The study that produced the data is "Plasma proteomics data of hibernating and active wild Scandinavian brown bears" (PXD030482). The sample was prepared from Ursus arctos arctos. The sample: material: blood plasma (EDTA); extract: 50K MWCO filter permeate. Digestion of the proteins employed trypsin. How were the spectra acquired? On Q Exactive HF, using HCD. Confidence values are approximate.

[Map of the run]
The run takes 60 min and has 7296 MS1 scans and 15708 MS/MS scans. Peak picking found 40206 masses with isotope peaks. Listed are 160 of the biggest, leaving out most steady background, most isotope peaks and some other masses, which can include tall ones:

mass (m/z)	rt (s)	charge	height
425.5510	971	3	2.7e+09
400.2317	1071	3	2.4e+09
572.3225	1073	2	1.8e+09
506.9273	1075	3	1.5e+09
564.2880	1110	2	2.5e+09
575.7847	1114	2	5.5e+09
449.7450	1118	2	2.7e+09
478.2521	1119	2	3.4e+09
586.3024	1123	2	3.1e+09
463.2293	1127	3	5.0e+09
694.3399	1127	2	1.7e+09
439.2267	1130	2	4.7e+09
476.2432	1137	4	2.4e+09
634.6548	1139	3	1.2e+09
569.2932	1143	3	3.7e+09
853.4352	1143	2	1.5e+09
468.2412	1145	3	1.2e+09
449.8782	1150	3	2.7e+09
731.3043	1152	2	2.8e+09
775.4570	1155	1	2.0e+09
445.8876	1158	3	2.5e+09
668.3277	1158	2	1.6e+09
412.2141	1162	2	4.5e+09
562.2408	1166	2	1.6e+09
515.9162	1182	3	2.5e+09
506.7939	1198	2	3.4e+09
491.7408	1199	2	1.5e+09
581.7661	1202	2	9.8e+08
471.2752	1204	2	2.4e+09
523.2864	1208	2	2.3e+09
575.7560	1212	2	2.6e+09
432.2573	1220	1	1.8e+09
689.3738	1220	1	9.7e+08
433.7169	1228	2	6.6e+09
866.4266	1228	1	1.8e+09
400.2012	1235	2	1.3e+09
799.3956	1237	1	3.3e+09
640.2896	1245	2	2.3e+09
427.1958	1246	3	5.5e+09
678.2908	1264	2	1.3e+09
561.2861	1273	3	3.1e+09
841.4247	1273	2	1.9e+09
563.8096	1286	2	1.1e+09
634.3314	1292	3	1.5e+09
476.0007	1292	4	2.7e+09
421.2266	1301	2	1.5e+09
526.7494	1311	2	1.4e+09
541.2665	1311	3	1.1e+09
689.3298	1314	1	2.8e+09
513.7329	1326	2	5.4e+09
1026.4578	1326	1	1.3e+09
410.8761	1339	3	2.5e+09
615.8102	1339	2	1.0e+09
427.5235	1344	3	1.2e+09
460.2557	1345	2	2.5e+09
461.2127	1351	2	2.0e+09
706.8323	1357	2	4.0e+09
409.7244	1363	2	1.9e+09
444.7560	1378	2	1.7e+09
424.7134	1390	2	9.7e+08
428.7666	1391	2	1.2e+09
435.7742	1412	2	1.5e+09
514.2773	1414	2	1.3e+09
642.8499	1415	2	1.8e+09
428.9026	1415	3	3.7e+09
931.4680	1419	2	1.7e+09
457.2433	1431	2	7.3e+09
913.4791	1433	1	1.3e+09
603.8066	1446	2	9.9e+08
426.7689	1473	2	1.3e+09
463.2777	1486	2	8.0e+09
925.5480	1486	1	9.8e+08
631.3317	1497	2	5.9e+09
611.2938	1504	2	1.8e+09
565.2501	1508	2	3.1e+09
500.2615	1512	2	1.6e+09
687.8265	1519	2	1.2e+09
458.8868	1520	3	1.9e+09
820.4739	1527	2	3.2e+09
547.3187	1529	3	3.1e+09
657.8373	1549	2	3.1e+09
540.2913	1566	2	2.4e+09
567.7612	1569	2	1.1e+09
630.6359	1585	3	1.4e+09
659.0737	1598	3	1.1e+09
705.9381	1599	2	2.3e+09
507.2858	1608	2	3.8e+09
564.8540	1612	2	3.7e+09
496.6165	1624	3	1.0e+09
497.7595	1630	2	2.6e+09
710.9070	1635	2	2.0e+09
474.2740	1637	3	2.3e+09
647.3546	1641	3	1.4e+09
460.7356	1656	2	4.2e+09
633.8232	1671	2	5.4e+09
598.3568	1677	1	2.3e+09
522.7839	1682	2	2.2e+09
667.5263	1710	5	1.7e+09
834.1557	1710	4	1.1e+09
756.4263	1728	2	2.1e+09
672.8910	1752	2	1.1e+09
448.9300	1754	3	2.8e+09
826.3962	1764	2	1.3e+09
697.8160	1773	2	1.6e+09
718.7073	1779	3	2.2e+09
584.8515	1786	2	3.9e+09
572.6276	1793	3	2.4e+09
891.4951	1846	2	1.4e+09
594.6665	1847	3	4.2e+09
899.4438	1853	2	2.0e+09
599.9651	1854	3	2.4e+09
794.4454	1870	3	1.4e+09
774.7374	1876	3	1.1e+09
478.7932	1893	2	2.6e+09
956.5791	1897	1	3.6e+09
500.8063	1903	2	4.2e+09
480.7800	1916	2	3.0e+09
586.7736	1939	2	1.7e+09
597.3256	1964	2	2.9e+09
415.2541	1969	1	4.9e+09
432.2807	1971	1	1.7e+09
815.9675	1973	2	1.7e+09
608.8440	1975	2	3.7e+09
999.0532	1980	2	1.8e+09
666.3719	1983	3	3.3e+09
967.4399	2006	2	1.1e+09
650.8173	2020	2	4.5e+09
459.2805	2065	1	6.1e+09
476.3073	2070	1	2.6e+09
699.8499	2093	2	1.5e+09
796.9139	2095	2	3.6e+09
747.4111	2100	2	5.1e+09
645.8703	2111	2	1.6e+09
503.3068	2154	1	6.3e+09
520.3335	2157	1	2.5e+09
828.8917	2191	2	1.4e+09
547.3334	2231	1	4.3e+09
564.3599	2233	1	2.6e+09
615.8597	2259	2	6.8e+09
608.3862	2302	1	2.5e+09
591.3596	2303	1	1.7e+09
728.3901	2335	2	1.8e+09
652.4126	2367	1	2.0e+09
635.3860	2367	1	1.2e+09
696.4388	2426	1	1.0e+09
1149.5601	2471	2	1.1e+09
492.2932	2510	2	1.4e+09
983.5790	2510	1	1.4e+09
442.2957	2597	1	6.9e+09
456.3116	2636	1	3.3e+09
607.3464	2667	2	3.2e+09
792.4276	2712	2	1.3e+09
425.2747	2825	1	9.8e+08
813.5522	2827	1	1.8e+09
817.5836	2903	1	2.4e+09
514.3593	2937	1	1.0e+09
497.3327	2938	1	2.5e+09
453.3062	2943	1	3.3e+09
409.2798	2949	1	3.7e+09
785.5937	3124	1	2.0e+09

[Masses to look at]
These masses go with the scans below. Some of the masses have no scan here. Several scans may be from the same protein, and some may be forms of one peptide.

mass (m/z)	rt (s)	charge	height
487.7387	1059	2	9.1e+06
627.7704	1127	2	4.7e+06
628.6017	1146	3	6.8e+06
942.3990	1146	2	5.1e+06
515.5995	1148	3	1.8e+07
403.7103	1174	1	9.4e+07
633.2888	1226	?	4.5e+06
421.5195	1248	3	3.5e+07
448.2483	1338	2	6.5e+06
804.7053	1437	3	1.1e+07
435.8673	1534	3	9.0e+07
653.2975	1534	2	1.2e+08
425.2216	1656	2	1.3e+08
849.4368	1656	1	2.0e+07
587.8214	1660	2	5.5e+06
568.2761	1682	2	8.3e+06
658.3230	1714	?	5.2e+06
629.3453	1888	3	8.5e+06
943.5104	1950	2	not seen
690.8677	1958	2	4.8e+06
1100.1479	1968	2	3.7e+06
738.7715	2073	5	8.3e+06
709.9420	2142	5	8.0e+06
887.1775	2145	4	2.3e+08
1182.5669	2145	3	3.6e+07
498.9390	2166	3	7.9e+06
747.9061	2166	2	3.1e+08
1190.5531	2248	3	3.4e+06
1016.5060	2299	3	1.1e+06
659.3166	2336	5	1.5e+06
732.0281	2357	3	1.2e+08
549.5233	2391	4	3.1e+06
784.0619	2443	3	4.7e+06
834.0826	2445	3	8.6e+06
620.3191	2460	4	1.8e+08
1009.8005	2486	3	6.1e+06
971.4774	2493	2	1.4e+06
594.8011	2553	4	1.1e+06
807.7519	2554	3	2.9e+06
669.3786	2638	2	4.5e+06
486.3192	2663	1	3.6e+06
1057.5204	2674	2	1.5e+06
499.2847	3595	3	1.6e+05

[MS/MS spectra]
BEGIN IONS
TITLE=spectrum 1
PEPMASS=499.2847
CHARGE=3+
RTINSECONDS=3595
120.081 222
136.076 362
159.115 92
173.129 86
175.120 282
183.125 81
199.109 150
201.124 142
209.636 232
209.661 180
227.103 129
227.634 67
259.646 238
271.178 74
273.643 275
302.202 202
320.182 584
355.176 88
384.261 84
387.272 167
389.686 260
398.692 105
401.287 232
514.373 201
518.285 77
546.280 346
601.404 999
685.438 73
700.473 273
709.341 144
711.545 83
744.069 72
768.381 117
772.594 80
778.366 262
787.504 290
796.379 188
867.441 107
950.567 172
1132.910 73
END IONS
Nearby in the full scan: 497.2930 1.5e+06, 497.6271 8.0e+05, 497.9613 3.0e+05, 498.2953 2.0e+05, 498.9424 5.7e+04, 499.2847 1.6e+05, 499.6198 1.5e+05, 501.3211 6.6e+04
Peak identities:
175.120,y1
401.287,y3
514.373,y4
601.404,y5
700.473,y6
787.504,y7
950.567,y8
183.125,b1
320.182,b2
546.280,b4
273.643,b4^2
709.341,b5
355.176,b5^2
796.379,b6
398.692,b6^2
271.178,y2-NH3
384.261,y3-NH3
778.366,b6-H2O
389.686,b6-H2O^2
518.285,a4
768.381,a6
173.129,SL-CO internal
199.109,PE-CO internal
201.124,SL internal
227.103,PE internal
136.076,imm Y
Best candidate: (+26)-RHPEYSVSLLLR
P(correct): 0.90

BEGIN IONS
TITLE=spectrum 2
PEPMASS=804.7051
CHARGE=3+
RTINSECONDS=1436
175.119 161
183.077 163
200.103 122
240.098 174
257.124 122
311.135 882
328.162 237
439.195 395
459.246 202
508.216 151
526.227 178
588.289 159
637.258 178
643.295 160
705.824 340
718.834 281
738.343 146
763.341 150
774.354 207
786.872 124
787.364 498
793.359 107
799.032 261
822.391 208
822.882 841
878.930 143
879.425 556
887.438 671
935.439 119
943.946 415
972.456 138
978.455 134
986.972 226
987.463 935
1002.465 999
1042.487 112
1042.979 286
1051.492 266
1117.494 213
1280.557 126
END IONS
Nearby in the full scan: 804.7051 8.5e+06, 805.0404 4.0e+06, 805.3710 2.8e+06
Peak identities: none made
Best candidate: no confident match

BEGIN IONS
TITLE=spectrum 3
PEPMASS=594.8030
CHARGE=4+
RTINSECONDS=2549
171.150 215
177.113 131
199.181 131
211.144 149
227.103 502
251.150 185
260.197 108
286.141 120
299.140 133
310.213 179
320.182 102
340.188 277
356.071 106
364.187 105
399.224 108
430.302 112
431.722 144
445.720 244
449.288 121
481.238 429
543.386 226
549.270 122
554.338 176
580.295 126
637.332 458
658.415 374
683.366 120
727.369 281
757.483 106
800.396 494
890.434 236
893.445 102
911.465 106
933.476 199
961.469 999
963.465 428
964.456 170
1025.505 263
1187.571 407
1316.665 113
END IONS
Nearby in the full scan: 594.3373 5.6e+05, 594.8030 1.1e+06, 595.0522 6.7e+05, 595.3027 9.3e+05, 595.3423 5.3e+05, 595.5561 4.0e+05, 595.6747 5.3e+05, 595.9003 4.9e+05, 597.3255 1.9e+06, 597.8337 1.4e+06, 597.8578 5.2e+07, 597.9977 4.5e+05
Peak identities:
637.332,y5
800.396,y6
963.465,y7
320.182,b2
580.295,b4
727.369,b5
364.187,b5^2
890.434,b6
445.720,b6^2
961.469,b7
481.238,b7^2
1187.571,b9
549.270,y4-NH3
399.224,b3-H2O
1025.505,b16-NH3^2
933.476,a7
227.103,PE internal
340.188,PEL internal
Best candidate: (+26)-RHPYFYAPELLYYAQQYK
P(correct): 0.85

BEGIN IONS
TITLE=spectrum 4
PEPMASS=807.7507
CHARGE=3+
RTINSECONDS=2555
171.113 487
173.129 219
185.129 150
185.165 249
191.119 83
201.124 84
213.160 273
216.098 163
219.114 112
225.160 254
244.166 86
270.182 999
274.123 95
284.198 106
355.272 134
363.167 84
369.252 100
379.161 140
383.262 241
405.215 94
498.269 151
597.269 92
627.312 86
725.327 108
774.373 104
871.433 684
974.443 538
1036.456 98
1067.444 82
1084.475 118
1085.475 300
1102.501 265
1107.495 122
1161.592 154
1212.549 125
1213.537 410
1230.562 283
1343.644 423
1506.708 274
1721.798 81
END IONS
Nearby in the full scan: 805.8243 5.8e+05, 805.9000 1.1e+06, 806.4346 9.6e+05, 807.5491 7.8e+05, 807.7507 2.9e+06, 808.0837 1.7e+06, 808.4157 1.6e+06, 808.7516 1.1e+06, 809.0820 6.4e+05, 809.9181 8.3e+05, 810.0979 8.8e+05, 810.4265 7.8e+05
Peak identities:
498.269,y4
627.312,y5
774.373,y6
871.433,y7
974.443,y8
1102.501,y9
1230.562,y10
1343.644,y11
1506.708,y12
1721.798,y14
171.113,b2
270.182,b3
383.262,b4
1085.475,y9-NH3
1212.549,y10-H2O
1213.537,y10-NH3
355.272,a4
185.165,LV-CO internal
191.119,AF-CO internal
213.160,LV internal
216.098,SQ internal
219.114,AF internal
284.198,LVA internal
363.167,FSQ internal
379.161,SQY internal
405.215,QYL internal
725.327,PFEDHV internal
Best candidate: GLVLVAFSQYLQQCPFEDHVK
P(correct): 0.99

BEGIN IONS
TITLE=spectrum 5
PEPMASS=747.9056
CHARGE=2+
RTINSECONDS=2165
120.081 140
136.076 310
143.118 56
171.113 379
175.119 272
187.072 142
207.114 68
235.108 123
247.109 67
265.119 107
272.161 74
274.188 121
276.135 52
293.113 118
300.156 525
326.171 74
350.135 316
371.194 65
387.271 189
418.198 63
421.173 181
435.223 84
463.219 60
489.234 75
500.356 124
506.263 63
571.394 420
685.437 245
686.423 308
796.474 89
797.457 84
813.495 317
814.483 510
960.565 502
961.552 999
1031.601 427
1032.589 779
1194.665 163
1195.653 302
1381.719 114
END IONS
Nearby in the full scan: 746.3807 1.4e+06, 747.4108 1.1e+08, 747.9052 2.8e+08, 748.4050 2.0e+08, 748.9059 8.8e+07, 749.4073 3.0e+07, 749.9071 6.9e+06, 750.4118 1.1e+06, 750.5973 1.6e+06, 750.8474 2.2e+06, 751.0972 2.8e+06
Peak identities:
175.119,y1
274.188,y2
387.271,y3
500.356,y4
571.394,y5
686.423,y6
814.483,y7
961.552,y8
1032.589,y9
1195.653,y10
1381.719,y12
171.113,b2
300.156,b3
463.219,b4
797.457,y7-NH3
143.118,a2
272.161,a3
435.223,a4
187.072,GE internal
207.114,YA-CO internal
235.108,YA internal
265.119,EY-CO internal
276.135,FQ internal
293.113,EY internal
350.135,GEY internal
421.173,GEYA internal
120.081,imm F
136.076,imm Y
Best candidate: LGEYAFQN(deam)ALLVR
P(correct): 0.90
Close rivals: LGEYAFQ(deam)NALLVR (0.05)

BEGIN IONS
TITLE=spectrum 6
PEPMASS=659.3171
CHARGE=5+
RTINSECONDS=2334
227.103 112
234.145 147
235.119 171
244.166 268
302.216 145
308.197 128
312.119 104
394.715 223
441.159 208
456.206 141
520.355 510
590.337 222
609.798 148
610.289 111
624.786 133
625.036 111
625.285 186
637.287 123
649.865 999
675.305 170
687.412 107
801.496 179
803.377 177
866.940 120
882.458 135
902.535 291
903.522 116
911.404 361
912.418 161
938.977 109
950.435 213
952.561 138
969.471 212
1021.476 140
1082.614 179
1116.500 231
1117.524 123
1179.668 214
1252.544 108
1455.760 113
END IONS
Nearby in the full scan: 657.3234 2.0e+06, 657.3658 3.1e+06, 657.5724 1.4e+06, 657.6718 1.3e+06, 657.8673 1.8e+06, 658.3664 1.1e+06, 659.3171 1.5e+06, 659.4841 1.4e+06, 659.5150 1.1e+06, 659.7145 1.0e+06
Peak identities:
675.305,y5
803.377,y6
950.435,y7
1021.476,y8
1252.544,y10
911.404,b8
456.206,b8^2
609.798,b11^2
Best candidate: HKDDNPGFPPLVTPEPDALC(cam)AAFQENEQR
P(correct): 0.90

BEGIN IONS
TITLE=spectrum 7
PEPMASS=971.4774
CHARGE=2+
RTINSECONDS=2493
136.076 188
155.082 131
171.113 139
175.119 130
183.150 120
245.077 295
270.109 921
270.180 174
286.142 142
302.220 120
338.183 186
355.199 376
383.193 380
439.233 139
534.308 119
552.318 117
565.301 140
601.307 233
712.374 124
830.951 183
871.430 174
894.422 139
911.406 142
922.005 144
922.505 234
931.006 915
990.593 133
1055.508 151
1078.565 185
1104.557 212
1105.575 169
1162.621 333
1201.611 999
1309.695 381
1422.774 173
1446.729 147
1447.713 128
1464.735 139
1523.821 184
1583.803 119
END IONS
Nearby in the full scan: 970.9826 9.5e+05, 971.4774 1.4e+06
Peak identities:
894.422,y8
1104.557,y10
1201.611,y11
601.307,y11^2
1583.803,y15
245.077,b2
270.109,PGD internal
286.142,GDL internal
383.193,LPGD internal
565.301,PPLAAD internal
Best candidate: DELPGDLPPLAADFVEDK isolated at M+1
P(correct): 0.70

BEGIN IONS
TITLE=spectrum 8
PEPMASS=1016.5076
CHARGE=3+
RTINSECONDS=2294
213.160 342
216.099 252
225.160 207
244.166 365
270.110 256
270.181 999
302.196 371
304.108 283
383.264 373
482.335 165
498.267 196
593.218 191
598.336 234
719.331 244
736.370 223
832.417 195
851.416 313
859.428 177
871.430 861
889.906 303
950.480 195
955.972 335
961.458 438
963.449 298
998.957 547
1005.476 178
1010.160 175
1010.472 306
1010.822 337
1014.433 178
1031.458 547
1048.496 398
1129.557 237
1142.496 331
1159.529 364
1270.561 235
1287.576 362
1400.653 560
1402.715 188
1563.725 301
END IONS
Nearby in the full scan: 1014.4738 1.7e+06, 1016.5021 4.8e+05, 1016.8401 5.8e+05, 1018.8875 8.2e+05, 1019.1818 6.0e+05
Against scan 4, the neutral mass is about 626.27 Da heavier. Recurring here: scan 4's y4 and y7. Shifted by that mass: scan 4's y6 to 1400.653 (y11 here).
Peak identities:
498.267,y4
871.430,y7
1031.458,y8
1159.529,y9
1287.576,y10
1400.653,y11
1563.725,y12
889.906,y14^2
963.449,y15^2
998.957,y16^2
1048.496,y17^2
1014.433,y8-NH3
1142.496,y9-NH3
1270.561,y10-NH3
1010.822,parent-NH3^3
213.160,LV internal
216.099,SQ internal
270.181,GLV internal
383.264,GLVL internal
Best candidate: EHFRGLVLVAFSQYLQQC(cam)PFEDHVK
P(correct): 0.90

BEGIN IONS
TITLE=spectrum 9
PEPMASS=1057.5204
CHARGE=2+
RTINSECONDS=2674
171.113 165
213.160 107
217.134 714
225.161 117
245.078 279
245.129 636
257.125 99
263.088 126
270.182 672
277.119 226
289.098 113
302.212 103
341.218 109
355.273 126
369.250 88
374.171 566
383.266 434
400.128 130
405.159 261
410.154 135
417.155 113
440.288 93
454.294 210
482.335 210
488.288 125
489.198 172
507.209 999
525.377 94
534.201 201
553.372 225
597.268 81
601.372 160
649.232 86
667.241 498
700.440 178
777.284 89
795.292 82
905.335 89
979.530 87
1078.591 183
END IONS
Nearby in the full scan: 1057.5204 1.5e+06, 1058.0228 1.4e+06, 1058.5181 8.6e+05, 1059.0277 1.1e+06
Relative to scan 4, this peptide measures about 307.20 Da lighter. Recurring here: that scan's b2, b3 and b4. Shifted by that mass: that scan's y8 to 667.241 (y5 here), y9 to 795.292 (y6 here).
Peak identities:
263.088,y2
410.154,y3
507.209,y4
667.241,y5
795.292,y6
171.113,b2
270.182,b3
383.266,b4
482.335,b5
553.372,b6
700.440,b7
1078.591,b10
245.078,y2-H2O
489.198,y4-H2O
649.232,y5-H2O
777.284,y6-H2O
355.273,a4
525.377,a6
213.160,LV internal
217.134,PF-CO internal
245.129,PF internal
257.125,QQ internal
277.119,FE internal
289.098,QC(cam) internal
374.171,PFE internal
405.159,C(cam)PF internal
417.155,QQC(cam) internal
534.201,C(cam)PFE internal
Best candidate: GLVLVAFSQYLQQC(cam)PFED
P(correct): 0.99

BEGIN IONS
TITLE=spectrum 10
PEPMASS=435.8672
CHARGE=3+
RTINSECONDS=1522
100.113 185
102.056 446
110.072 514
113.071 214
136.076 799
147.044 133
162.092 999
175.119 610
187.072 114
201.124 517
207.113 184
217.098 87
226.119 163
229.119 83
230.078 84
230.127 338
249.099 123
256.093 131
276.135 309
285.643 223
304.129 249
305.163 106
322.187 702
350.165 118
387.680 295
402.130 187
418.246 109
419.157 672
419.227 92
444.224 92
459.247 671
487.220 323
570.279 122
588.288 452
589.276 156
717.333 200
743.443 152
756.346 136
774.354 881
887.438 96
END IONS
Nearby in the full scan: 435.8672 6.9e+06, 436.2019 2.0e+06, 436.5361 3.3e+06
Peak identities:
175.119,y1
322.187,y2
459.247,y3
230.127,y3^2
588.288,y4
717.333,y5
774.354,y6
387.680,y6^2
887.438,y7
444.224,y7^2
304.129,b2
419.157,b3
305.163,y2-NH3
570.279,y4-H2O
285.643,y4-H2O^2
350.165,y5-H2O^2
756.346,y6-H2O
402.130,b3-NH3
162.092,a1
276.135,a2
187.072,GE internal
201.124,DL-CO internal
229.119,DL internal
230.078,ND internal
102.056,imm E
110.072,imm H
136.076,imm Y
Best candidate: (+26)-YNDLGEEHFR
P(correct): 0.90

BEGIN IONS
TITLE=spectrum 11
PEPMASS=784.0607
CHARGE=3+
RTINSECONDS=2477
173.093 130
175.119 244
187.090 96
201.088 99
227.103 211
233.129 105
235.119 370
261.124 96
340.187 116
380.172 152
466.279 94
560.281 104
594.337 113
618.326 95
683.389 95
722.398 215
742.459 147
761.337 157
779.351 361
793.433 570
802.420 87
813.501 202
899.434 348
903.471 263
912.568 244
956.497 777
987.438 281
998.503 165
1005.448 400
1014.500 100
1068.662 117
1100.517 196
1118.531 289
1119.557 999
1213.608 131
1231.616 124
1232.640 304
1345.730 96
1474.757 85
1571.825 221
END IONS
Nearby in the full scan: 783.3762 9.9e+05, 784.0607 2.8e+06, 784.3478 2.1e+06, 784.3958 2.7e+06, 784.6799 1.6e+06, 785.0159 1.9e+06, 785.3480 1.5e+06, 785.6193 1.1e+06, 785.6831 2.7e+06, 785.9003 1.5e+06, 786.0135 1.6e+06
Peak identities:
594.337,y5
722.398,y6
793.433,y7
956.497,y8
1119.557,y9
560.281,y9^2
1232.640,y10
1345.730,y11
1474.757,y12
1571.825,y13
903.471,y15^2
235.119,b2
779.351,b6
1005.448,b8
1118.531,b9
1231.616,b10
380.172,b3-H2O
761.337,b6-H2O
987.438,b8-H2O
1100.517,b9-H2O
1213.608,b10-H2O
227.103,PE internal
233.129,PY-CO internal
261.124,PY internal
340.187,PEL internal
Best candidate: HPYFYAPELLYYAQQYKGV
P(correct): 0.99

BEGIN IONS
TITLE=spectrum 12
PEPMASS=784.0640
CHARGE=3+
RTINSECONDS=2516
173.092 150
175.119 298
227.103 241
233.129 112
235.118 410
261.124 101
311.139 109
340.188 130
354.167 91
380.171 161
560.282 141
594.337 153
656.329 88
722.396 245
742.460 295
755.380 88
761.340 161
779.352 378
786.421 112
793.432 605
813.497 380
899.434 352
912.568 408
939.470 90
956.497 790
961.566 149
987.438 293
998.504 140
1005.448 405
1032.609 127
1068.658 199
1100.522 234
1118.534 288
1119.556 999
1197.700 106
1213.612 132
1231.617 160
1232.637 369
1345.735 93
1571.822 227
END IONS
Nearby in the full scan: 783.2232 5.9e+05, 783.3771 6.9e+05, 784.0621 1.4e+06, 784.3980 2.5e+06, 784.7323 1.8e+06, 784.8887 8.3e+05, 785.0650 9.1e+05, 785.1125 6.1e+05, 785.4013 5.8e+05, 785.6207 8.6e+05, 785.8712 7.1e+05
The same precursor as scan 11. Recurring here: that scan's y6, y7, y8, y9, y9^2, y10, y11 and y13.
Peak identities:
594.337,y5
722.396,y6
793.432,y7
956.497,y8
1119.556,y9
560.282,y9^2
1232.637,y10
1345.735,y11
1571.822,y13
786.421,y13^2
235.118,b2
779.352,b6
1005.448,b8
1118.534,b9
1231.617,b10
939.470,y8-NH3
380.171,b3-H2O
761.340,b6-H2O
987.438,b8-H2O
1100.522,b9-H2O
1213.612,b10-H2O
227.103,PE internal
233.129,PY-CO internal
261.124,PY internal
311.139,YF internal
340.188,PEL internal
Best candidate: HPYFYAPELLYYAQQYKGV
P(correct): 0.90

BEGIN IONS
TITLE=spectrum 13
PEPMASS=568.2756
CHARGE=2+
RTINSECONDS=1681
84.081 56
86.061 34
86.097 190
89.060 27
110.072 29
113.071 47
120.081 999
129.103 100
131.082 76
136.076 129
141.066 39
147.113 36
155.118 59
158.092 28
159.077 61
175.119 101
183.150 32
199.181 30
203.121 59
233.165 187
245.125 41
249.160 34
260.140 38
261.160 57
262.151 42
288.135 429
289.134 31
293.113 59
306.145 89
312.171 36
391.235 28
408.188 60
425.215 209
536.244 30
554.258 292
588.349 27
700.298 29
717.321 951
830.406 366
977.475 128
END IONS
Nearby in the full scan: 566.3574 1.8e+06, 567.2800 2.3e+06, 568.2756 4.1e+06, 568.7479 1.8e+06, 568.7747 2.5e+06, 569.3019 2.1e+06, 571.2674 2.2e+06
Peak identities:
175.119,y1
262.151,y2
425.215,y3
554.258,y4
717.321,y5
830.406,y6
977.475,y7
159.077,b2
306.145,b3
158.092,y1-NH3
245.125,y2-NH3
408.188,y3-NH3
536.244,y4-H2O
700.298,y5-NH3
141.066,b2-H2O
288.135,b3-H2O
131.082,a2
233.165,FL-CO internal
261.160,FL internal
293.113,YE internal
86.097,imm L/I
120.081,imm F
136.076,imm Y
Best candidate: GTFLYEYSR
P(correct): 0.99

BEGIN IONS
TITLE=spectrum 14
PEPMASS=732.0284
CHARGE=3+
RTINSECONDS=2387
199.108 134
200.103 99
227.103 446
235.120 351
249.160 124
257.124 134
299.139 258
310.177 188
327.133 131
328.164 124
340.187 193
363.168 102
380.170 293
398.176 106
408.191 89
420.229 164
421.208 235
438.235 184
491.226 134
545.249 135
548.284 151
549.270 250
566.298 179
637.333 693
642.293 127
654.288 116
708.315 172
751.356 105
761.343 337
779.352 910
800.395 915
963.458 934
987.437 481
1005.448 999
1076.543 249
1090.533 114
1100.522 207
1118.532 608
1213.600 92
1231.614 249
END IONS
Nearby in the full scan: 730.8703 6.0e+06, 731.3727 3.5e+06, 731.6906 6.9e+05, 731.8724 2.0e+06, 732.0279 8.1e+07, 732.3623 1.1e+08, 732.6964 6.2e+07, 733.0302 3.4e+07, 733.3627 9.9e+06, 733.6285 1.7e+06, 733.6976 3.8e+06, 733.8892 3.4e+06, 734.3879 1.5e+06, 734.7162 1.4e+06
Compared with scan 11, the neutral mass is about 156.10 Da lighter. The peaks in common include scan 11's b2, b6, b8, b9 and b10. Moved by the same mass: scan 11's y5 to 438.235 (y3 here), y6 to 566.298 (y4 here), y7 to 637.333 (y5 here), y8 to 800.395 (y6 here), y9 to 963.458 (y7 here).
Peak identities:
310.177,y2
438.235,y3
566.298,y4
637.333,y5
800.395,y6
963.458,y7
1076.543,y8
235.120,b2
545.249,b4
708.315,b5
779.352,b6
1005.448,b8
1118.532,b9
1231.614,b10
421.208,y3-NH3
548.284,y4-H2O
549.270,y4-NH3
380.170,b3-H2O
761.343,b6-H2O
987.437,b8-H2O
1100.522,b9-H2O
1213.600,b10-H2O
751.356,a6
1090.533,a9
199.108,PE-CO internal
200.103,AQ internal
227.103,PE internal
257.124,QQ internal
299.139,YY-CO internal
327.133,YY internal
328.164,AQQ internal
340.187,PEL internal
363.168,YAQ internal
408.191,PYF internal
491.226,YAQQ internal
642.293,PYFYA internal
Best candidate: HPYFYAPELLYYAQQYK
P(correct): 0.99

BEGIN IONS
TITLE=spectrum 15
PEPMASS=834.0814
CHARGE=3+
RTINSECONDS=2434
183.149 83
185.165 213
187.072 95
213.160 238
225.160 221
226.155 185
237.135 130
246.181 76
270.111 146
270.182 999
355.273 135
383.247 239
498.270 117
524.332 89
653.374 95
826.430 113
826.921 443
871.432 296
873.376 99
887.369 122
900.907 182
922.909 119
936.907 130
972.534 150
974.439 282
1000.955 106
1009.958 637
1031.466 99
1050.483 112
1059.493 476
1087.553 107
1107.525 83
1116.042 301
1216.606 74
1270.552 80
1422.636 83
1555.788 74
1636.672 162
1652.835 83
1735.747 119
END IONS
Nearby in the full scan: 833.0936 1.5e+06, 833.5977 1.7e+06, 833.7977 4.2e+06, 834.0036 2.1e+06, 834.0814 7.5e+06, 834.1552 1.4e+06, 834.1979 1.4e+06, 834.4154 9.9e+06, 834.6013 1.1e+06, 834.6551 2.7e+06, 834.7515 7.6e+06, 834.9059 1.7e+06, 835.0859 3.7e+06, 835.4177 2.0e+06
Peak identities: none made
Best candidate: unidentified

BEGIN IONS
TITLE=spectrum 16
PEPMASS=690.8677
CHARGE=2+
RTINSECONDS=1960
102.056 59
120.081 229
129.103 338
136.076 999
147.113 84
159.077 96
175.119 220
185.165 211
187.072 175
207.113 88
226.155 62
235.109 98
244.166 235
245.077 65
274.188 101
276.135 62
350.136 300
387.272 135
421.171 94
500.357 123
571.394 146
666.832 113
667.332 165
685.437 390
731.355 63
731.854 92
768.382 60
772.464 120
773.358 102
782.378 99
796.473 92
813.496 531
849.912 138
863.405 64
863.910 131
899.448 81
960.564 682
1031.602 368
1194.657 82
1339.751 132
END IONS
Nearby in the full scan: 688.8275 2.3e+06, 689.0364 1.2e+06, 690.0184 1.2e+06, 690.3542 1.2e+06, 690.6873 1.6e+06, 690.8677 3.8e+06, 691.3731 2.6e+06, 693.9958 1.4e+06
Compared with scan 5, the neutral mass is about 114.08 Da lighter. Shared peaks include scan 5's y1, y2, y3, y4 and y5.
Peak identities:
175.119,y1
274.188,y2
387.272,y3
500.357,y4
571.394,y5
685.437,y6
813.496,y7
960.564,y8
1031.602,y9
1194.657,y10
187.072,b2
350.136,b3
421.171,b4
796.473,y7-NH3
159.077,a2
207.113,YA-CO internal
235.109,YA internal
276.135,FQ internal
102.056,imm E
120.081,imm F
136.076,imm Y
Best candidate: GEYAFQNALLVR
P(correct): 0.99

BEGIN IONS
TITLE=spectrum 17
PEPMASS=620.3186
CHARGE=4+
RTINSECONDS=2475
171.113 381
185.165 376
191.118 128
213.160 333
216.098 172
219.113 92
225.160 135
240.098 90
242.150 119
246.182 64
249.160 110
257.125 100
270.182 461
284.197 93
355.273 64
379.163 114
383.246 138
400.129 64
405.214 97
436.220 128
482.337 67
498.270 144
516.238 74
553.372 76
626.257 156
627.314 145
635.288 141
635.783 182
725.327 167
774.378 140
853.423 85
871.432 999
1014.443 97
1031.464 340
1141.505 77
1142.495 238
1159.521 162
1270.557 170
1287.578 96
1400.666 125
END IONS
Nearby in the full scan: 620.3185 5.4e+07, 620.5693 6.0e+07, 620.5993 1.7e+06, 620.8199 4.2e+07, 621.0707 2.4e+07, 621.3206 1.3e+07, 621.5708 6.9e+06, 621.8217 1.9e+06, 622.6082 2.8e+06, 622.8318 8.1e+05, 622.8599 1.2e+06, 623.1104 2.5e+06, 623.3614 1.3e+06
Against scan 4, this peptide measures about 57.02 Da heavier. Recurring here: that scan's b2, b3, y4, y5, y6 and y7. Shifted by that mass: scan 4's y8 to 1031.464, y9 to 1159.521, y10 to 1287.578, y11 to 1400.666.
Peak identities:
246.182,y2
383.246,y3
498.270,y4
627.314,y5
774.378,y6
871.432,y7
436.220,y7^2
1031.464,y8
516.238,y8^2
1159.521,y9
1287.578,y10
1400.666,y11
171.113,b2
270.182,b3
482.337,b5
553.372,b6
853.423,y7-H2O
1014.443,y8-NH3
1141.505,y9-H2O
1142.495,y9-NH3
1270.557,y10-NH3
635.288,y10-H2O^2
635.783,y10-NH3^2
185.165,LV-CO internal
191.118,AF-CO internal
213.160,LV internal
216.098,SQ internal
219.113,AF internal
242.150,LQ internal
257.125,QQ internal
284.197,LVA internal
379.163,SQY internal
405.214,QYL internal
626.257,PFEDH internal
725.327,PFEDHV internal
Best candidate: GLVLVAFSQYLQQC(cam)PFEDHVK
P(correct): 0.99

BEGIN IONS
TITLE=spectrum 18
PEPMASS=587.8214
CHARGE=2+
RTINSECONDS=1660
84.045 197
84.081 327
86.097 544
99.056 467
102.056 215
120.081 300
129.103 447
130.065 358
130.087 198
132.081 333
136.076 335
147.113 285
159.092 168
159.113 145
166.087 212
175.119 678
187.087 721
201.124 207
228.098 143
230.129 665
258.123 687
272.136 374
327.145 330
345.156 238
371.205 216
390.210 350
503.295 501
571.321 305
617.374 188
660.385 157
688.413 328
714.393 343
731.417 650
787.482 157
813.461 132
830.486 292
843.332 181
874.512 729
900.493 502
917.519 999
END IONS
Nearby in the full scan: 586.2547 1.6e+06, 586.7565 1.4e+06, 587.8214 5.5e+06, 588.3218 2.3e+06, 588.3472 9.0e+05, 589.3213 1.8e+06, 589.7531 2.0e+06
Peak identities:
175.119,y1
390.210,y3
503.295,y4
660.385,y5
731.417,y6
830.486,y7
917.519,y8
258.123,b2
345.156,b3
714.393,y6-NH3
813.461,y7-NH3
900.493,y8-NH3
327.145,b3-H2O
230.129,a2
201.124,LS internal
84.045,imm Q-NH3
86.097,imm L/I
159.092,imm W
Best candidate: AWSVAR(cit)LSQR
P(correct): 0.90

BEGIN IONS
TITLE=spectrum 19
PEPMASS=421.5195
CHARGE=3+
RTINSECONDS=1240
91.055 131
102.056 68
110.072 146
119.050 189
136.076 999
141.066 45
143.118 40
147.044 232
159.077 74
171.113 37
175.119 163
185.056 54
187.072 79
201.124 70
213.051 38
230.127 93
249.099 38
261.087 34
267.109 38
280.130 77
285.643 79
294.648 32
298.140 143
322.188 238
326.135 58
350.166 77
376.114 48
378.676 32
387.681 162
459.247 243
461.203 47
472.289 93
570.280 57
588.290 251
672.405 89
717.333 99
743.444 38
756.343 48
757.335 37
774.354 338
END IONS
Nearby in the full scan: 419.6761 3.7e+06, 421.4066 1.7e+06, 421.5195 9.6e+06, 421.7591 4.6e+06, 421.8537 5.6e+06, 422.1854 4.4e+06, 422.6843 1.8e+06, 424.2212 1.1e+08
Compared with scan 10, the neutral mass is about 43.04 Da lighter. The peaks in common include scan 10's y1, y2, y3, y3^2, y4, y5, y6 and y6^2. Moved by the same mass: that scan's b2 to 261.087, b3 to 376.114.
Peak identities:
175.119,y1
322.188,y2
459.247,y3
230.127,y3^2
588.290,y4
294.648,y4^2
717.333,y5
774.354,y6
387.681,y6^2
261.087,b2
376.114,b3
570.280,y4-H2O
285.643,y4-H2O^2
350.166,y5-H2O^2
756.343,y6-H2O
378.676,y6-H2O^2
143.118,LG-CO internal
159.077,GE-CO internal
171.113,LG internal
185.056,N(-nh3)D-CO internal
187.072,GE internal
213.051,N(-nh3)D internal
249.099,EH-H2O internal
267.109,EH internal
326.135,N(-nh3)DL internal
102.056,imm E
110.072,imm H
136.076,imm Y
Best candidate: YN(-nh3)DLGEEHFR
P(correct): 0.70

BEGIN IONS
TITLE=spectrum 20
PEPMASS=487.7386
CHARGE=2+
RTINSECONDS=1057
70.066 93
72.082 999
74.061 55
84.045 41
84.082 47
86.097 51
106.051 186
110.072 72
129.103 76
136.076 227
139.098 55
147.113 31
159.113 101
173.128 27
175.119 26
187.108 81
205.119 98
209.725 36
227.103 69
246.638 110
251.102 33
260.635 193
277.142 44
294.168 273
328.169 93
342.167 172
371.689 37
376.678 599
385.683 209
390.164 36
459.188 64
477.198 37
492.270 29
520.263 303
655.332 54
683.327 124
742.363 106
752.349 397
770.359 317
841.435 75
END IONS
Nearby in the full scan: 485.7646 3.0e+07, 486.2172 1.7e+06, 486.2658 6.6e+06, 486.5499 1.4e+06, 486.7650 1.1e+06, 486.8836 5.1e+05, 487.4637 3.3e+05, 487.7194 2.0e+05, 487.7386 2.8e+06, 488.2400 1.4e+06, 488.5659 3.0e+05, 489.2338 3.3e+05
Peak identities:
106.051,y1
205.119,y2
294.168,b2
520.263,b4
260.635,b4^2
683.327,b5
342.167,b5^2
770.359,b6
385.683,b6^2
187.108,y2-H2O
277.142,b2-NH3
752.349,b6-H2O
376.678,b6-H2O^2
492.270,a4
655.332,a5
742.363,a6
227.103,PE internal
251.102,YS internal
390.164,PEY internal
477.198,PEYS internal
70.066,imm P
72.082,imm V
84.045,imm E-H2O
110.072,imm H
136.076,imm Y
Best candidate: RHPEYSVS
P(correct): 0.98

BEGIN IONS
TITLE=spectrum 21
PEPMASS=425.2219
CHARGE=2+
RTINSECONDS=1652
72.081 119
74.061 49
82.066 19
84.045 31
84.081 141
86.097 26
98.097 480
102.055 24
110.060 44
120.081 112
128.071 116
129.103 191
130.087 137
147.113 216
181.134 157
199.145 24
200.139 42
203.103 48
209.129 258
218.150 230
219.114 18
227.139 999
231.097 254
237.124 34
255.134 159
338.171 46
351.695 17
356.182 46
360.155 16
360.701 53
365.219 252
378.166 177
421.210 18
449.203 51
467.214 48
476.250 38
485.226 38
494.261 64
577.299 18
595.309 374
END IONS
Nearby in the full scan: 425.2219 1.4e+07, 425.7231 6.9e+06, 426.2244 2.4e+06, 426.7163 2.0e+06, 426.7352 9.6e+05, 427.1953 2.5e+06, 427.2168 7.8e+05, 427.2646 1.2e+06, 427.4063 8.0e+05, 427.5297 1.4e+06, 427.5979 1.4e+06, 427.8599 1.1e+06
Peak identities:
147.113,y1
218.150,y2
365.219,y3
494.261,y4
595.309,y5
255.134,b2
356.182,b3
485.226,b4
129.103,y1-H2O
130.087,y1-NH3
200.139,y2-H2O
476.250,y4-H2O
577.299,y5-H2O
237.124,b2-H2O
338.171,b3-H2O
467.214,b4-H2O
128.071,a1
227.139,a2
203.103,TE-CO internal
219.114,FA internal
231.097,TE internal
360.155,TEF-H2O internal
378.166,TEF internal
449.203,TEFA internal
72.081,imm V
74.061,imm T
84.045,imm E-H2O
84.081,imm K-NH3
102.055,imm E
120.081,imm F
Best candidate: (+26)-EVTEFAK
P(correct): 0.85

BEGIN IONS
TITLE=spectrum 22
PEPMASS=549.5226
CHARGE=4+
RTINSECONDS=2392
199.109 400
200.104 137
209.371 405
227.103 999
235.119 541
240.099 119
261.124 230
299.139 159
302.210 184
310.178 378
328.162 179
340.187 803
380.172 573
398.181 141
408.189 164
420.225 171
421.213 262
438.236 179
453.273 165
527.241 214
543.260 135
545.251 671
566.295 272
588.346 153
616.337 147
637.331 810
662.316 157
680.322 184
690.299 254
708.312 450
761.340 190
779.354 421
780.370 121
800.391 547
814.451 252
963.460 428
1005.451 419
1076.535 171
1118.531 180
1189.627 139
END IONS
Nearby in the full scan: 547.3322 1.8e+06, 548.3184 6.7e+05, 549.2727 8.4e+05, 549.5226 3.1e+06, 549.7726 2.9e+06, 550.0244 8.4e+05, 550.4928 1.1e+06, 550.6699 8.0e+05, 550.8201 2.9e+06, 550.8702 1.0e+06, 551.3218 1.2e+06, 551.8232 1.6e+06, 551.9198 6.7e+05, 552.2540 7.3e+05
Peak identities:
310.178,y2
438.236,y3
566.295,y4
637.331,y5
800.391,y6
963.460,y7
1076.535,y8
1189.627,y9
235.119,b2
398.181,b3
545.251,b4
708.312,b5
779.354,b6
1005.451,b8
1118.531,b9
420.225,y3-H2O
421.213,y3-NH3
380.172,b3-H2O
527.241,b4-H2O
690.299,b5-H2O
761.340,b6-H2O
680.322,a5
199.109,PE-CO internal
200.104,AQ internal
227.103,PE internal
261.124,PY internal
328.162,AQQ internal
340.187,PEL internal
408.189,PYF internal
453.273,PELL internal
616.337,PELLY internal
Best candidate: HPYFYAPELLYYAQQYK isolated at M+1
P(correct): 0.99

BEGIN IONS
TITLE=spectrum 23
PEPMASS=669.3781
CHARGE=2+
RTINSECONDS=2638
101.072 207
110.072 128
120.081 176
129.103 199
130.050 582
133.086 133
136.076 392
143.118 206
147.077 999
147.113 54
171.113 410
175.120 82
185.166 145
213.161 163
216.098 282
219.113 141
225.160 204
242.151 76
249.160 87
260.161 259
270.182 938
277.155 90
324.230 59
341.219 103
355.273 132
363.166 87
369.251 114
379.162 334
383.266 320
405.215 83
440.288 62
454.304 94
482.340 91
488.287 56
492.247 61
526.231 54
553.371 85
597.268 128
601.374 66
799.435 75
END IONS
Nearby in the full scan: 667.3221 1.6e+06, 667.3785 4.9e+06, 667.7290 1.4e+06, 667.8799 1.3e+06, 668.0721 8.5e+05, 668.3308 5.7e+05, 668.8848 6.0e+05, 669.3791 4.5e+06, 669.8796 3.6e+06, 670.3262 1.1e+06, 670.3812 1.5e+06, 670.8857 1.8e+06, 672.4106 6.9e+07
Compared with scan 9, the neutral mass is about 776.28 Da lighter. The peaks in common include scan 9's b2, b3, b4, b5 and b6.
Peak identities:
147.077,y1
260.161,y2
171.113,b2
270.182,b3
383.266,b4
482.340,b5
553.371,b6
130.050,y1-NH3
242.151,y2-H2O
405.215,y3-H2O
143.118,a2
355.273,a4
185.166,LV-CO internal
213.161,LV internal
216.098,SQ internal
219.113,AF internal
249.160,YL-CO internal
277.155,YL internal
363.166,FSQ internal
379.162,SQY internal
492.247,SQYL internal
526.231,FSQY internal
101.072,imm Q
120.081,imm F
136.076,imm Y
Best candidate: GLVLVAFSQYLQ
P(correct): 0.99

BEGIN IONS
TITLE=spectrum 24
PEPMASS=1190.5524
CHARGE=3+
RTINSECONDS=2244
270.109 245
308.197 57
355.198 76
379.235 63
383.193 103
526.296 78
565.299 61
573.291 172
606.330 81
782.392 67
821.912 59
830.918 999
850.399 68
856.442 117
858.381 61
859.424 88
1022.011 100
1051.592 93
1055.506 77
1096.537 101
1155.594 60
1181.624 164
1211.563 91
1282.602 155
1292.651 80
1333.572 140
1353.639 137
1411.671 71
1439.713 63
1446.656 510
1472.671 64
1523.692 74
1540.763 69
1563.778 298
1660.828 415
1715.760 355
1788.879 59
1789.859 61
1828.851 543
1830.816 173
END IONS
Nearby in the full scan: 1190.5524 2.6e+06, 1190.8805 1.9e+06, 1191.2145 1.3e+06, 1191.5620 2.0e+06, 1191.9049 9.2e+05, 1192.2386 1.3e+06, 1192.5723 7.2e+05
Peak identities:
1333.572,b11
1446.656,b12
1715.760,b15
858.381,b15^2
1828.851,b16
270.109,PGD internal
308.197,LPP internal
379.235,PPLA internal
383.193,LPGD internal
Best candidate: SQC(cam)LSEVERDELPGDLPPLAADFVEDKEVC(cam)K plus an aluminium ion in place of three protons (+23.958 Da), site not determined
P(correct): 0.40

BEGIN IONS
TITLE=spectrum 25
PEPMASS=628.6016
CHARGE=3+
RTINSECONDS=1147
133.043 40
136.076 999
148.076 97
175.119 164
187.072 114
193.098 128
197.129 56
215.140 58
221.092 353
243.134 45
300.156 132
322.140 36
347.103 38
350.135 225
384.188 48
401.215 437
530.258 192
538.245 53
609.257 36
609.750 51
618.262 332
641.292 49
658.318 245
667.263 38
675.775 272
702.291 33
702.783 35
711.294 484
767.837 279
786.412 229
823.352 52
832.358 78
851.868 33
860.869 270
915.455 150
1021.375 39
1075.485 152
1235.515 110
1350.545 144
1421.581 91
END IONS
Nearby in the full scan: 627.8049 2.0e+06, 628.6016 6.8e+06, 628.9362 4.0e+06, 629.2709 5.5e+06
Peak identities:
175.119,y1
401.215,y3
530.258,y4
658.318,y5
786.412,y6
915.455,y7
1075.485,y8
538.245,y8^2
1235.515,y9
618.262,y9^2
1350.545,y10
675.775,y10^2
1421.581,y11
711.294,y11^2
767.837,y12^2
832.358,y13^2
860.869,y14^2
221.092,b2
350.135,b3
384.188,y3-NH3
641.292,y5-NH3
609.257,y9-H2O^2
609.750,y9-NH3^2
667.263,y10-NH3^2
702.291,y11-H2O^2
702.783,y11-NH3^2
823.352,y13-H2O^2
851.868,y14-H2O^2
193.098,a2
322.140,a3
187.072,GE internal
215.140,EL-CO internal
243.134,EL internal
300.156,GEL internal
347.103,ADC(cam) internal
133.043,imm C(cam)
136.076,imm Y
Best candidate: YGELADC(cam)C(cam)EKQEPER
P(correct): 0.99

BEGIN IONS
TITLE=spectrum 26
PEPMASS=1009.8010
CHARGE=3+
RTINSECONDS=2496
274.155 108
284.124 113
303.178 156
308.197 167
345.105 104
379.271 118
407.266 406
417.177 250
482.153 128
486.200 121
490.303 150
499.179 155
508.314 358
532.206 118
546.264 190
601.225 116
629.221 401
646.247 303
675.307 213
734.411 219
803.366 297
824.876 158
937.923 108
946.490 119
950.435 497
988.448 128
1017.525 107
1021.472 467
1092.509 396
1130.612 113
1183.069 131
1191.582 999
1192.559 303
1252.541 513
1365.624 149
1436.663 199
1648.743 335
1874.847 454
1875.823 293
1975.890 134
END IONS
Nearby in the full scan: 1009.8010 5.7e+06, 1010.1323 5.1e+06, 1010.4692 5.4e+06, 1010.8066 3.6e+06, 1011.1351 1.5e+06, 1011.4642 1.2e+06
Compared with scan 6, this peptide measures about 265.17 Da lighter. Recurring here: that scan's y5, y6, y7, y8 and y10. Moved by the same mass: scan 6's b8 to 646.247 (b6 here).
Peak identities:
303.178,y2
546.264,y4
675.307,y5
803.366,y6
950.435,y7
1021.472,y8
1092.509,y9
1252.541,y10
1365.624,y11
1436.663,y12
1648.743,y14
824.876,y14^2
1874.847,y16
937.923,y16^2
1975.890,y17
988.448,y17^2
1191.582,y21^2
345.105,b3
499.179,b5
646.247,b6
1183.069,y21-NH3^2
482.153,b5-NH3
629.221,b6-NH3
284.124,PDA internal
308.197,PPL internal
407.266,PPLV internal
508.314,PPLVT internal
Best candidate: DDNPGFPPLVTPEPDALC(cam)AAFQENEQR
P(correct): 0.99

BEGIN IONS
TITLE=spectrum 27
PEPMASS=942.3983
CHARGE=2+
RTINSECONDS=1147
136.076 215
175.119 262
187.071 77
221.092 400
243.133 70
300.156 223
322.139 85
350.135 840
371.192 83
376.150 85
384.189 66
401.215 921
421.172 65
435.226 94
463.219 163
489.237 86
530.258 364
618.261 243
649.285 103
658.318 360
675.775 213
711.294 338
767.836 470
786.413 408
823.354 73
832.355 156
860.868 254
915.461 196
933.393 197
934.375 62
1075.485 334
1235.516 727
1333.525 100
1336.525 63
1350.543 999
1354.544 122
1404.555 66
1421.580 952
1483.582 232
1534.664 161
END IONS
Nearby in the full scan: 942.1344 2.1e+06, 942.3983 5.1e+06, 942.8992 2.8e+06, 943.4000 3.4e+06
The same neutral mass as scan 25, at another charge and at about the same time. Recurring here: that scan's y9^2, y10, y10^2, y11, y11^2, y12^2, y13^2 and y14^2.
Peak identities:
175.119,y1
401.215,y3
530.258,y4
658.318,y5
786.413,y6
915.461,y7
1075.485,y8
1235.516,y9
618.261,y9^2
1350.543,y10
675.775,y10^2
1421.580,y11
711.294,y11^2
1534.664,y12
767.836,y12^2
832.355,y13^2
860.868,y14^2
221.092,b2
350.135,b3
463.219,b4
649.285,b6
1354.544,b11
1483.582,b12
384.189,y3-NH3
1333.525,y10-NH3
1404.555,y11-NH3
823.354,y13-H2O^2
1336.525,b11-H2O
322.139,a3
435.226,a4
933.393,parent-H2O^2
187.071,GE internal
243.133,EL internal
300.156,GEL internal
371.192,GELA internal
136.076,imm Y
Best candidate: YGELADC(cam)C(cam)EKQEPER
P(correct): 0.99

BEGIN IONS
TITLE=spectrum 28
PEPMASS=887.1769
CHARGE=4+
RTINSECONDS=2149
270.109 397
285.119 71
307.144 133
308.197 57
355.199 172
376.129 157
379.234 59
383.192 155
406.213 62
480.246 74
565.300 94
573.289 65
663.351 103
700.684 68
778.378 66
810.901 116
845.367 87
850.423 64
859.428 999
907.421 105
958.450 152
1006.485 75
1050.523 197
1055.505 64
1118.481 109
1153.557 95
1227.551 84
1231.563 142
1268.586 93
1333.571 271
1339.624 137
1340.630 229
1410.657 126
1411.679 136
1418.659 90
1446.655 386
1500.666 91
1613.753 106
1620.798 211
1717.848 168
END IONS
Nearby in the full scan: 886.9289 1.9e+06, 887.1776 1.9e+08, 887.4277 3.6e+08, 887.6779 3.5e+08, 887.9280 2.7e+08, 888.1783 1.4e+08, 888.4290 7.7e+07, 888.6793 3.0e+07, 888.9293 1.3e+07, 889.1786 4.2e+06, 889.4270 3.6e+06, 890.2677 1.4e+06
Peak identities:
307.144,y2
406.213,y3
663.351,y5
778.378,y6
907.421,y7
1006.485,y8
1153.557,y9
1268.586,y10
1339.624,y11
1410.657,y12
1620.798,y14
810.901,y14^2
1717.848,y15
859.428,y15^2
573.289,y15^3
1050.523,y19^2
700.684,y19^3
376.129,b3
1333.571,b11
1446.655,b12
850.423,y15-H2O^2
1418.659,a12
270.109,PGD internal
308.197,LPP internal
379.234,PPLA internal
383.192,LPGD internal
480.246,PGDLP internal
565.300,PPLAAD internal
Best candidate: SQC(cam)LSEVERDELPGDLPPLAADFVEDKEVC(cam)K
P(correct): 0.99

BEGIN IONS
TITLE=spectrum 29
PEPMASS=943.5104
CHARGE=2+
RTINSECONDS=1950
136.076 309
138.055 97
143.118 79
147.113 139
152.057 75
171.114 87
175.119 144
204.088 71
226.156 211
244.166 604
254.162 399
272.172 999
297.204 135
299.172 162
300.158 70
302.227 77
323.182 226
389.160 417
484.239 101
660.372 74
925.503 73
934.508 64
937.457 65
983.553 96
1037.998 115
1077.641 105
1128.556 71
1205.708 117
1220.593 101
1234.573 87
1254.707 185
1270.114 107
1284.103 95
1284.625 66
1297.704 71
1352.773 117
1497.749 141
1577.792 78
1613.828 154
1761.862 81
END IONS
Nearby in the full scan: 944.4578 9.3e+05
Relative to scan 5, the neutral mass is about 391.21 Da heavier. Shared peaks include that scan's b2 and b3. Moved by the same mass: that scan's y6 to 1077.641 (y9 here), y7 to 1205.708 (y10 here), y8 to 1352.773 (y11 here).
Peak identities:
147.113,y1
1077.641,y9
1205.708,y10
1352.773,y11
171.114,b2
300.158,b3
143.118,a2
934.508,parent-H2O^2
136.076,imm Y
Best candidate: LGEYAFQNALLVRYTK
P(correct): 0.90

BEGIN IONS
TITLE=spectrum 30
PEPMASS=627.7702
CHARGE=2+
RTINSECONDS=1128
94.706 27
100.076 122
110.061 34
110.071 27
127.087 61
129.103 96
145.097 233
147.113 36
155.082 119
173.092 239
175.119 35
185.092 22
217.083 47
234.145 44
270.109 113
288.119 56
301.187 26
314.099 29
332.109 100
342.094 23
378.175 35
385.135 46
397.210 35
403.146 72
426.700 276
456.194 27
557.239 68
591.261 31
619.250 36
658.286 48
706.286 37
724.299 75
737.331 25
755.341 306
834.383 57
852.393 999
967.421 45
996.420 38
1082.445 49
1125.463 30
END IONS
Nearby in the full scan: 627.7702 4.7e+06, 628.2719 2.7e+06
Peak identities:
147.113,y1
234.145,y2
397.210,y3
557.239,y4
658.286,y5
755.341,y6
378.175,y6^2
852.393,y7
426.700,y7^2
967.421,y8
1082.445,y9
173.092,b2
288.119,b3
403.146,b4
129.103,y1-H2O
737.331,y6-H2O
834.383,y7-H2O
155.082,b2-H2O
270.109,b3-H2O
385.135,b4-H2O
145.097,a2
217.083,TD internal
314.099,TDD-H2O internal
332.109,TDD internal
456.194,PPTC(cam) internal
706.286,PPTC(cam)YS internal
Best candidate: ATDDPPTC(cam)YSK
P(correct): 0.99

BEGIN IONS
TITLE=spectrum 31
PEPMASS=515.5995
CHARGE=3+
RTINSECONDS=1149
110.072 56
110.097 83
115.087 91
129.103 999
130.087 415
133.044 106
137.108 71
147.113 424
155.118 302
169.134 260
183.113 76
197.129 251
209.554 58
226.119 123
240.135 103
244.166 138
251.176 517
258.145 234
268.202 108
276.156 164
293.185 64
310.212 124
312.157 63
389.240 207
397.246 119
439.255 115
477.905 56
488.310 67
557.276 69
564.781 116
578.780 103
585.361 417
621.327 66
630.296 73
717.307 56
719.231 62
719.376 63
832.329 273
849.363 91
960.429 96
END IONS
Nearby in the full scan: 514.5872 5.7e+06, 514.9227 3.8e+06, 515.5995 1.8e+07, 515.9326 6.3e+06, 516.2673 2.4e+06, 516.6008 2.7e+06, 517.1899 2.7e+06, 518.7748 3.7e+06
Peak identities:
147.113,y1
276.156,y2
389.240,y3
488.310,y4
585.361,y5
293.185,y5^2
268.202,b2
397.246,b3
557.276,b4
717.307,b5
832.329,b6
960.429,b7
578.780,b9^2
129.103,y1-H2O
130.087,y1-NH3
258.145,y2-H2O
630.296,y10-H2O^2
251.176,b2-NH3
169.134,PV-CO internal
197.129,PV internal
310.212,PVL internal
439.255,PVLE internal
133.044,imm C(cam)
Best candidate: (+26)-LKEC(cam)C(cam)DKPVLEK
P(correct): 0.90

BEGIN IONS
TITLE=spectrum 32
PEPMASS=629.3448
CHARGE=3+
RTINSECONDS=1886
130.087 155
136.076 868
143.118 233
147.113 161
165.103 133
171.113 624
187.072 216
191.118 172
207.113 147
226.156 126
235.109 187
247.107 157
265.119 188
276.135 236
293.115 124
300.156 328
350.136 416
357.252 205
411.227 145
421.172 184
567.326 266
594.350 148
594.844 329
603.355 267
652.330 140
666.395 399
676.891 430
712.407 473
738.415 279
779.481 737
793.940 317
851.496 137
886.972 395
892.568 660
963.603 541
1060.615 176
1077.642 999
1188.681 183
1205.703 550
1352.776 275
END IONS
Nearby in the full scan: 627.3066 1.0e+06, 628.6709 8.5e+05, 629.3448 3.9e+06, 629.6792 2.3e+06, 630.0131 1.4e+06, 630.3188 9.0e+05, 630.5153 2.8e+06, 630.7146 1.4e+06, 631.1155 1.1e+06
Same neutral mass as scan 29, at another charge. Recurring here: scan 29's b2, b3, y1, y9, y10 and y11.
Peak identities:
147.113,y1
411.227,y3
567.326,y4
666.395,y5
779.481,y6
892.568,y7
963.603,y8
1077.642,y9
1205.703,y10
603.355,y10^2
1352.776,y11
676.891,y11^2
712.407,y12^2
793.940,y13^2
886.972,y15^2
171.113,b2
300.156,b3
130.087,y1-NH3
1060.615,y9-NH3
1188.681,y10-NH3
594.350,y10-H2O^2
594.844,y10-NH3^2
143.118,a2
187.072,GE internal
207.113,YA-CO internal
235.109,YA internal
247.107,YT-H2O internal
265.119,YT internal
276.135,FQ internal
293.115,EY internal
350.136,GEY internal
421.172,GEYA internal
136.076,imm Y
Best candidate: LGEYAFQNALLVRYTK
P(correct): 0.99

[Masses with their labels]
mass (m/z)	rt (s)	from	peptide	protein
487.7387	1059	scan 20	RHPEYSVS	ALB
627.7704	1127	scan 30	ATDDPPTC(cam)YSK	ALB
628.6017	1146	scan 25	YGELADC(cam)C(cam)EKQEPER	ALB
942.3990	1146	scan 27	YGELADC(cam)C(cam)EKQEPER	ALB
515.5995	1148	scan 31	(+26)-LKEC(cam)C(cam)DKPVLEK	ALB
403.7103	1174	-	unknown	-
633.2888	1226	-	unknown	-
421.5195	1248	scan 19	YN(-nh3)DLGEEHFR (uncertain)	ALB, if the peptide is right
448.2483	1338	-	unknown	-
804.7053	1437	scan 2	unknown	-
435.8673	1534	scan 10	(+26)-YNDLGEEHFR	ALB
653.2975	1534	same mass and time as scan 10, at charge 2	(+26)-YNDLGEEHFR	ALB
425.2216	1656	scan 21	(+26)-EVTEFAK	ALB
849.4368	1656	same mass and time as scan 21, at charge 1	(+26)-EVTEFAK	ALB
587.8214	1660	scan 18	AWSVAR(cit)LSQR	ALB
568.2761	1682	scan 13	GTFLYEYSR	ALB
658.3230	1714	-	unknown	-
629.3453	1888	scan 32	LGEYAFQNALLVRYTK	ALB
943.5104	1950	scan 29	LGEYAFQNALLVRYTK	ALB
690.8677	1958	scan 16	GEYAFQNALLVR	ALB
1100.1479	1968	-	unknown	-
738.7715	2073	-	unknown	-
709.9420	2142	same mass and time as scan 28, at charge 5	SQC(cam)LSEVERDELPGDLPPLAADFVEDKEVC(cam)K	ALB
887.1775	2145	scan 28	SQC(cam)LSEVERDELPGDLPPLAADFVEDKEVC(cam)K	ALB
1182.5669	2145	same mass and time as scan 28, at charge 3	SQC(cam)LSEVERDELPGDLPPLAADFVEDKEVC(cam)K	ALB
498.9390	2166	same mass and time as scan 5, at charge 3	LGEYAFQN(deam)ALLVR (site uncertain)	ALB
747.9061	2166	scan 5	LGEYAFQN(deam)ALLVR (site uncertain)	ALB
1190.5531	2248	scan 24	SQC(cam)LSEVERDELPGDLPPLAADFVEDKEVC(cam)K with an aluminium ion in place of three protons (+23.958 Da) (unlocalised) (only a guess)	ALB, if the peptide is right
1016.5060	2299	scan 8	EHFRGLVLVAFSQYLQQC(cam)PFEDHVK	ALB
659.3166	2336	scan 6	HKDDNPGFPPLVTPEPDALC(cam)AAFQENEQR	ALB
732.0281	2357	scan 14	HPYFYAPELLYYAQQYK	ALB
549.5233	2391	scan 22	HPYFYAPELLYYAQQYK isolated at M+1	ALB
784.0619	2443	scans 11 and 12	HPYFYAPELLYYAQQYKGV	ALB
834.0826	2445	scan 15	unknown	-
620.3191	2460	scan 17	GLVLVAFSQYLQQC(cam)PFEDHVK	ALB
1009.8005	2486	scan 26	DDNPGFPPLVTPEPDALC(cam)AAFQENEQR	ALB
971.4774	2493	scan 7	DELPGDLPPLAADFVEDK isolated at M+1 (uncertain)	ALB, if the peptide is right
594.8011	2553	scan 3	(+26)-RHPYFYAPELLYYAQQYK	ALB
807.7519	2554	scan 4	GLVLVAFSQYLQQCPFEDHVK	ALB
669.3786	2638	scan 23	GLVLVAFSQYLQ	ALB
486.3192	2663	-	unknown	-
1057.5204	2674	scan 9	GLVLVAFSQYLQQC(cam)PFED	ALB
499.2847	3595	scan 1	(+26)-RHPEYSVSLLLR	ALB

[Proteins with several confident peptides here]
- Scans 1, 3, 4, 5, 6, 8, 9, 10, 11, 12, 13, 14, 16, 17, 18, 20, 21, 22, 23, 25, 26, 27, 28, 29, 30, 31 and 32: 22 peptides of Albumin (ALB, A0A384C9B0, Ursus maritimus). These scans cover residues 35-65, 69-75, 108-122, 129-157, 169-188, 237-246, 299-341, 352-372, 386-396 and 422-437 of its 608 residues. Scans 7, 19 and 24 may belong here too.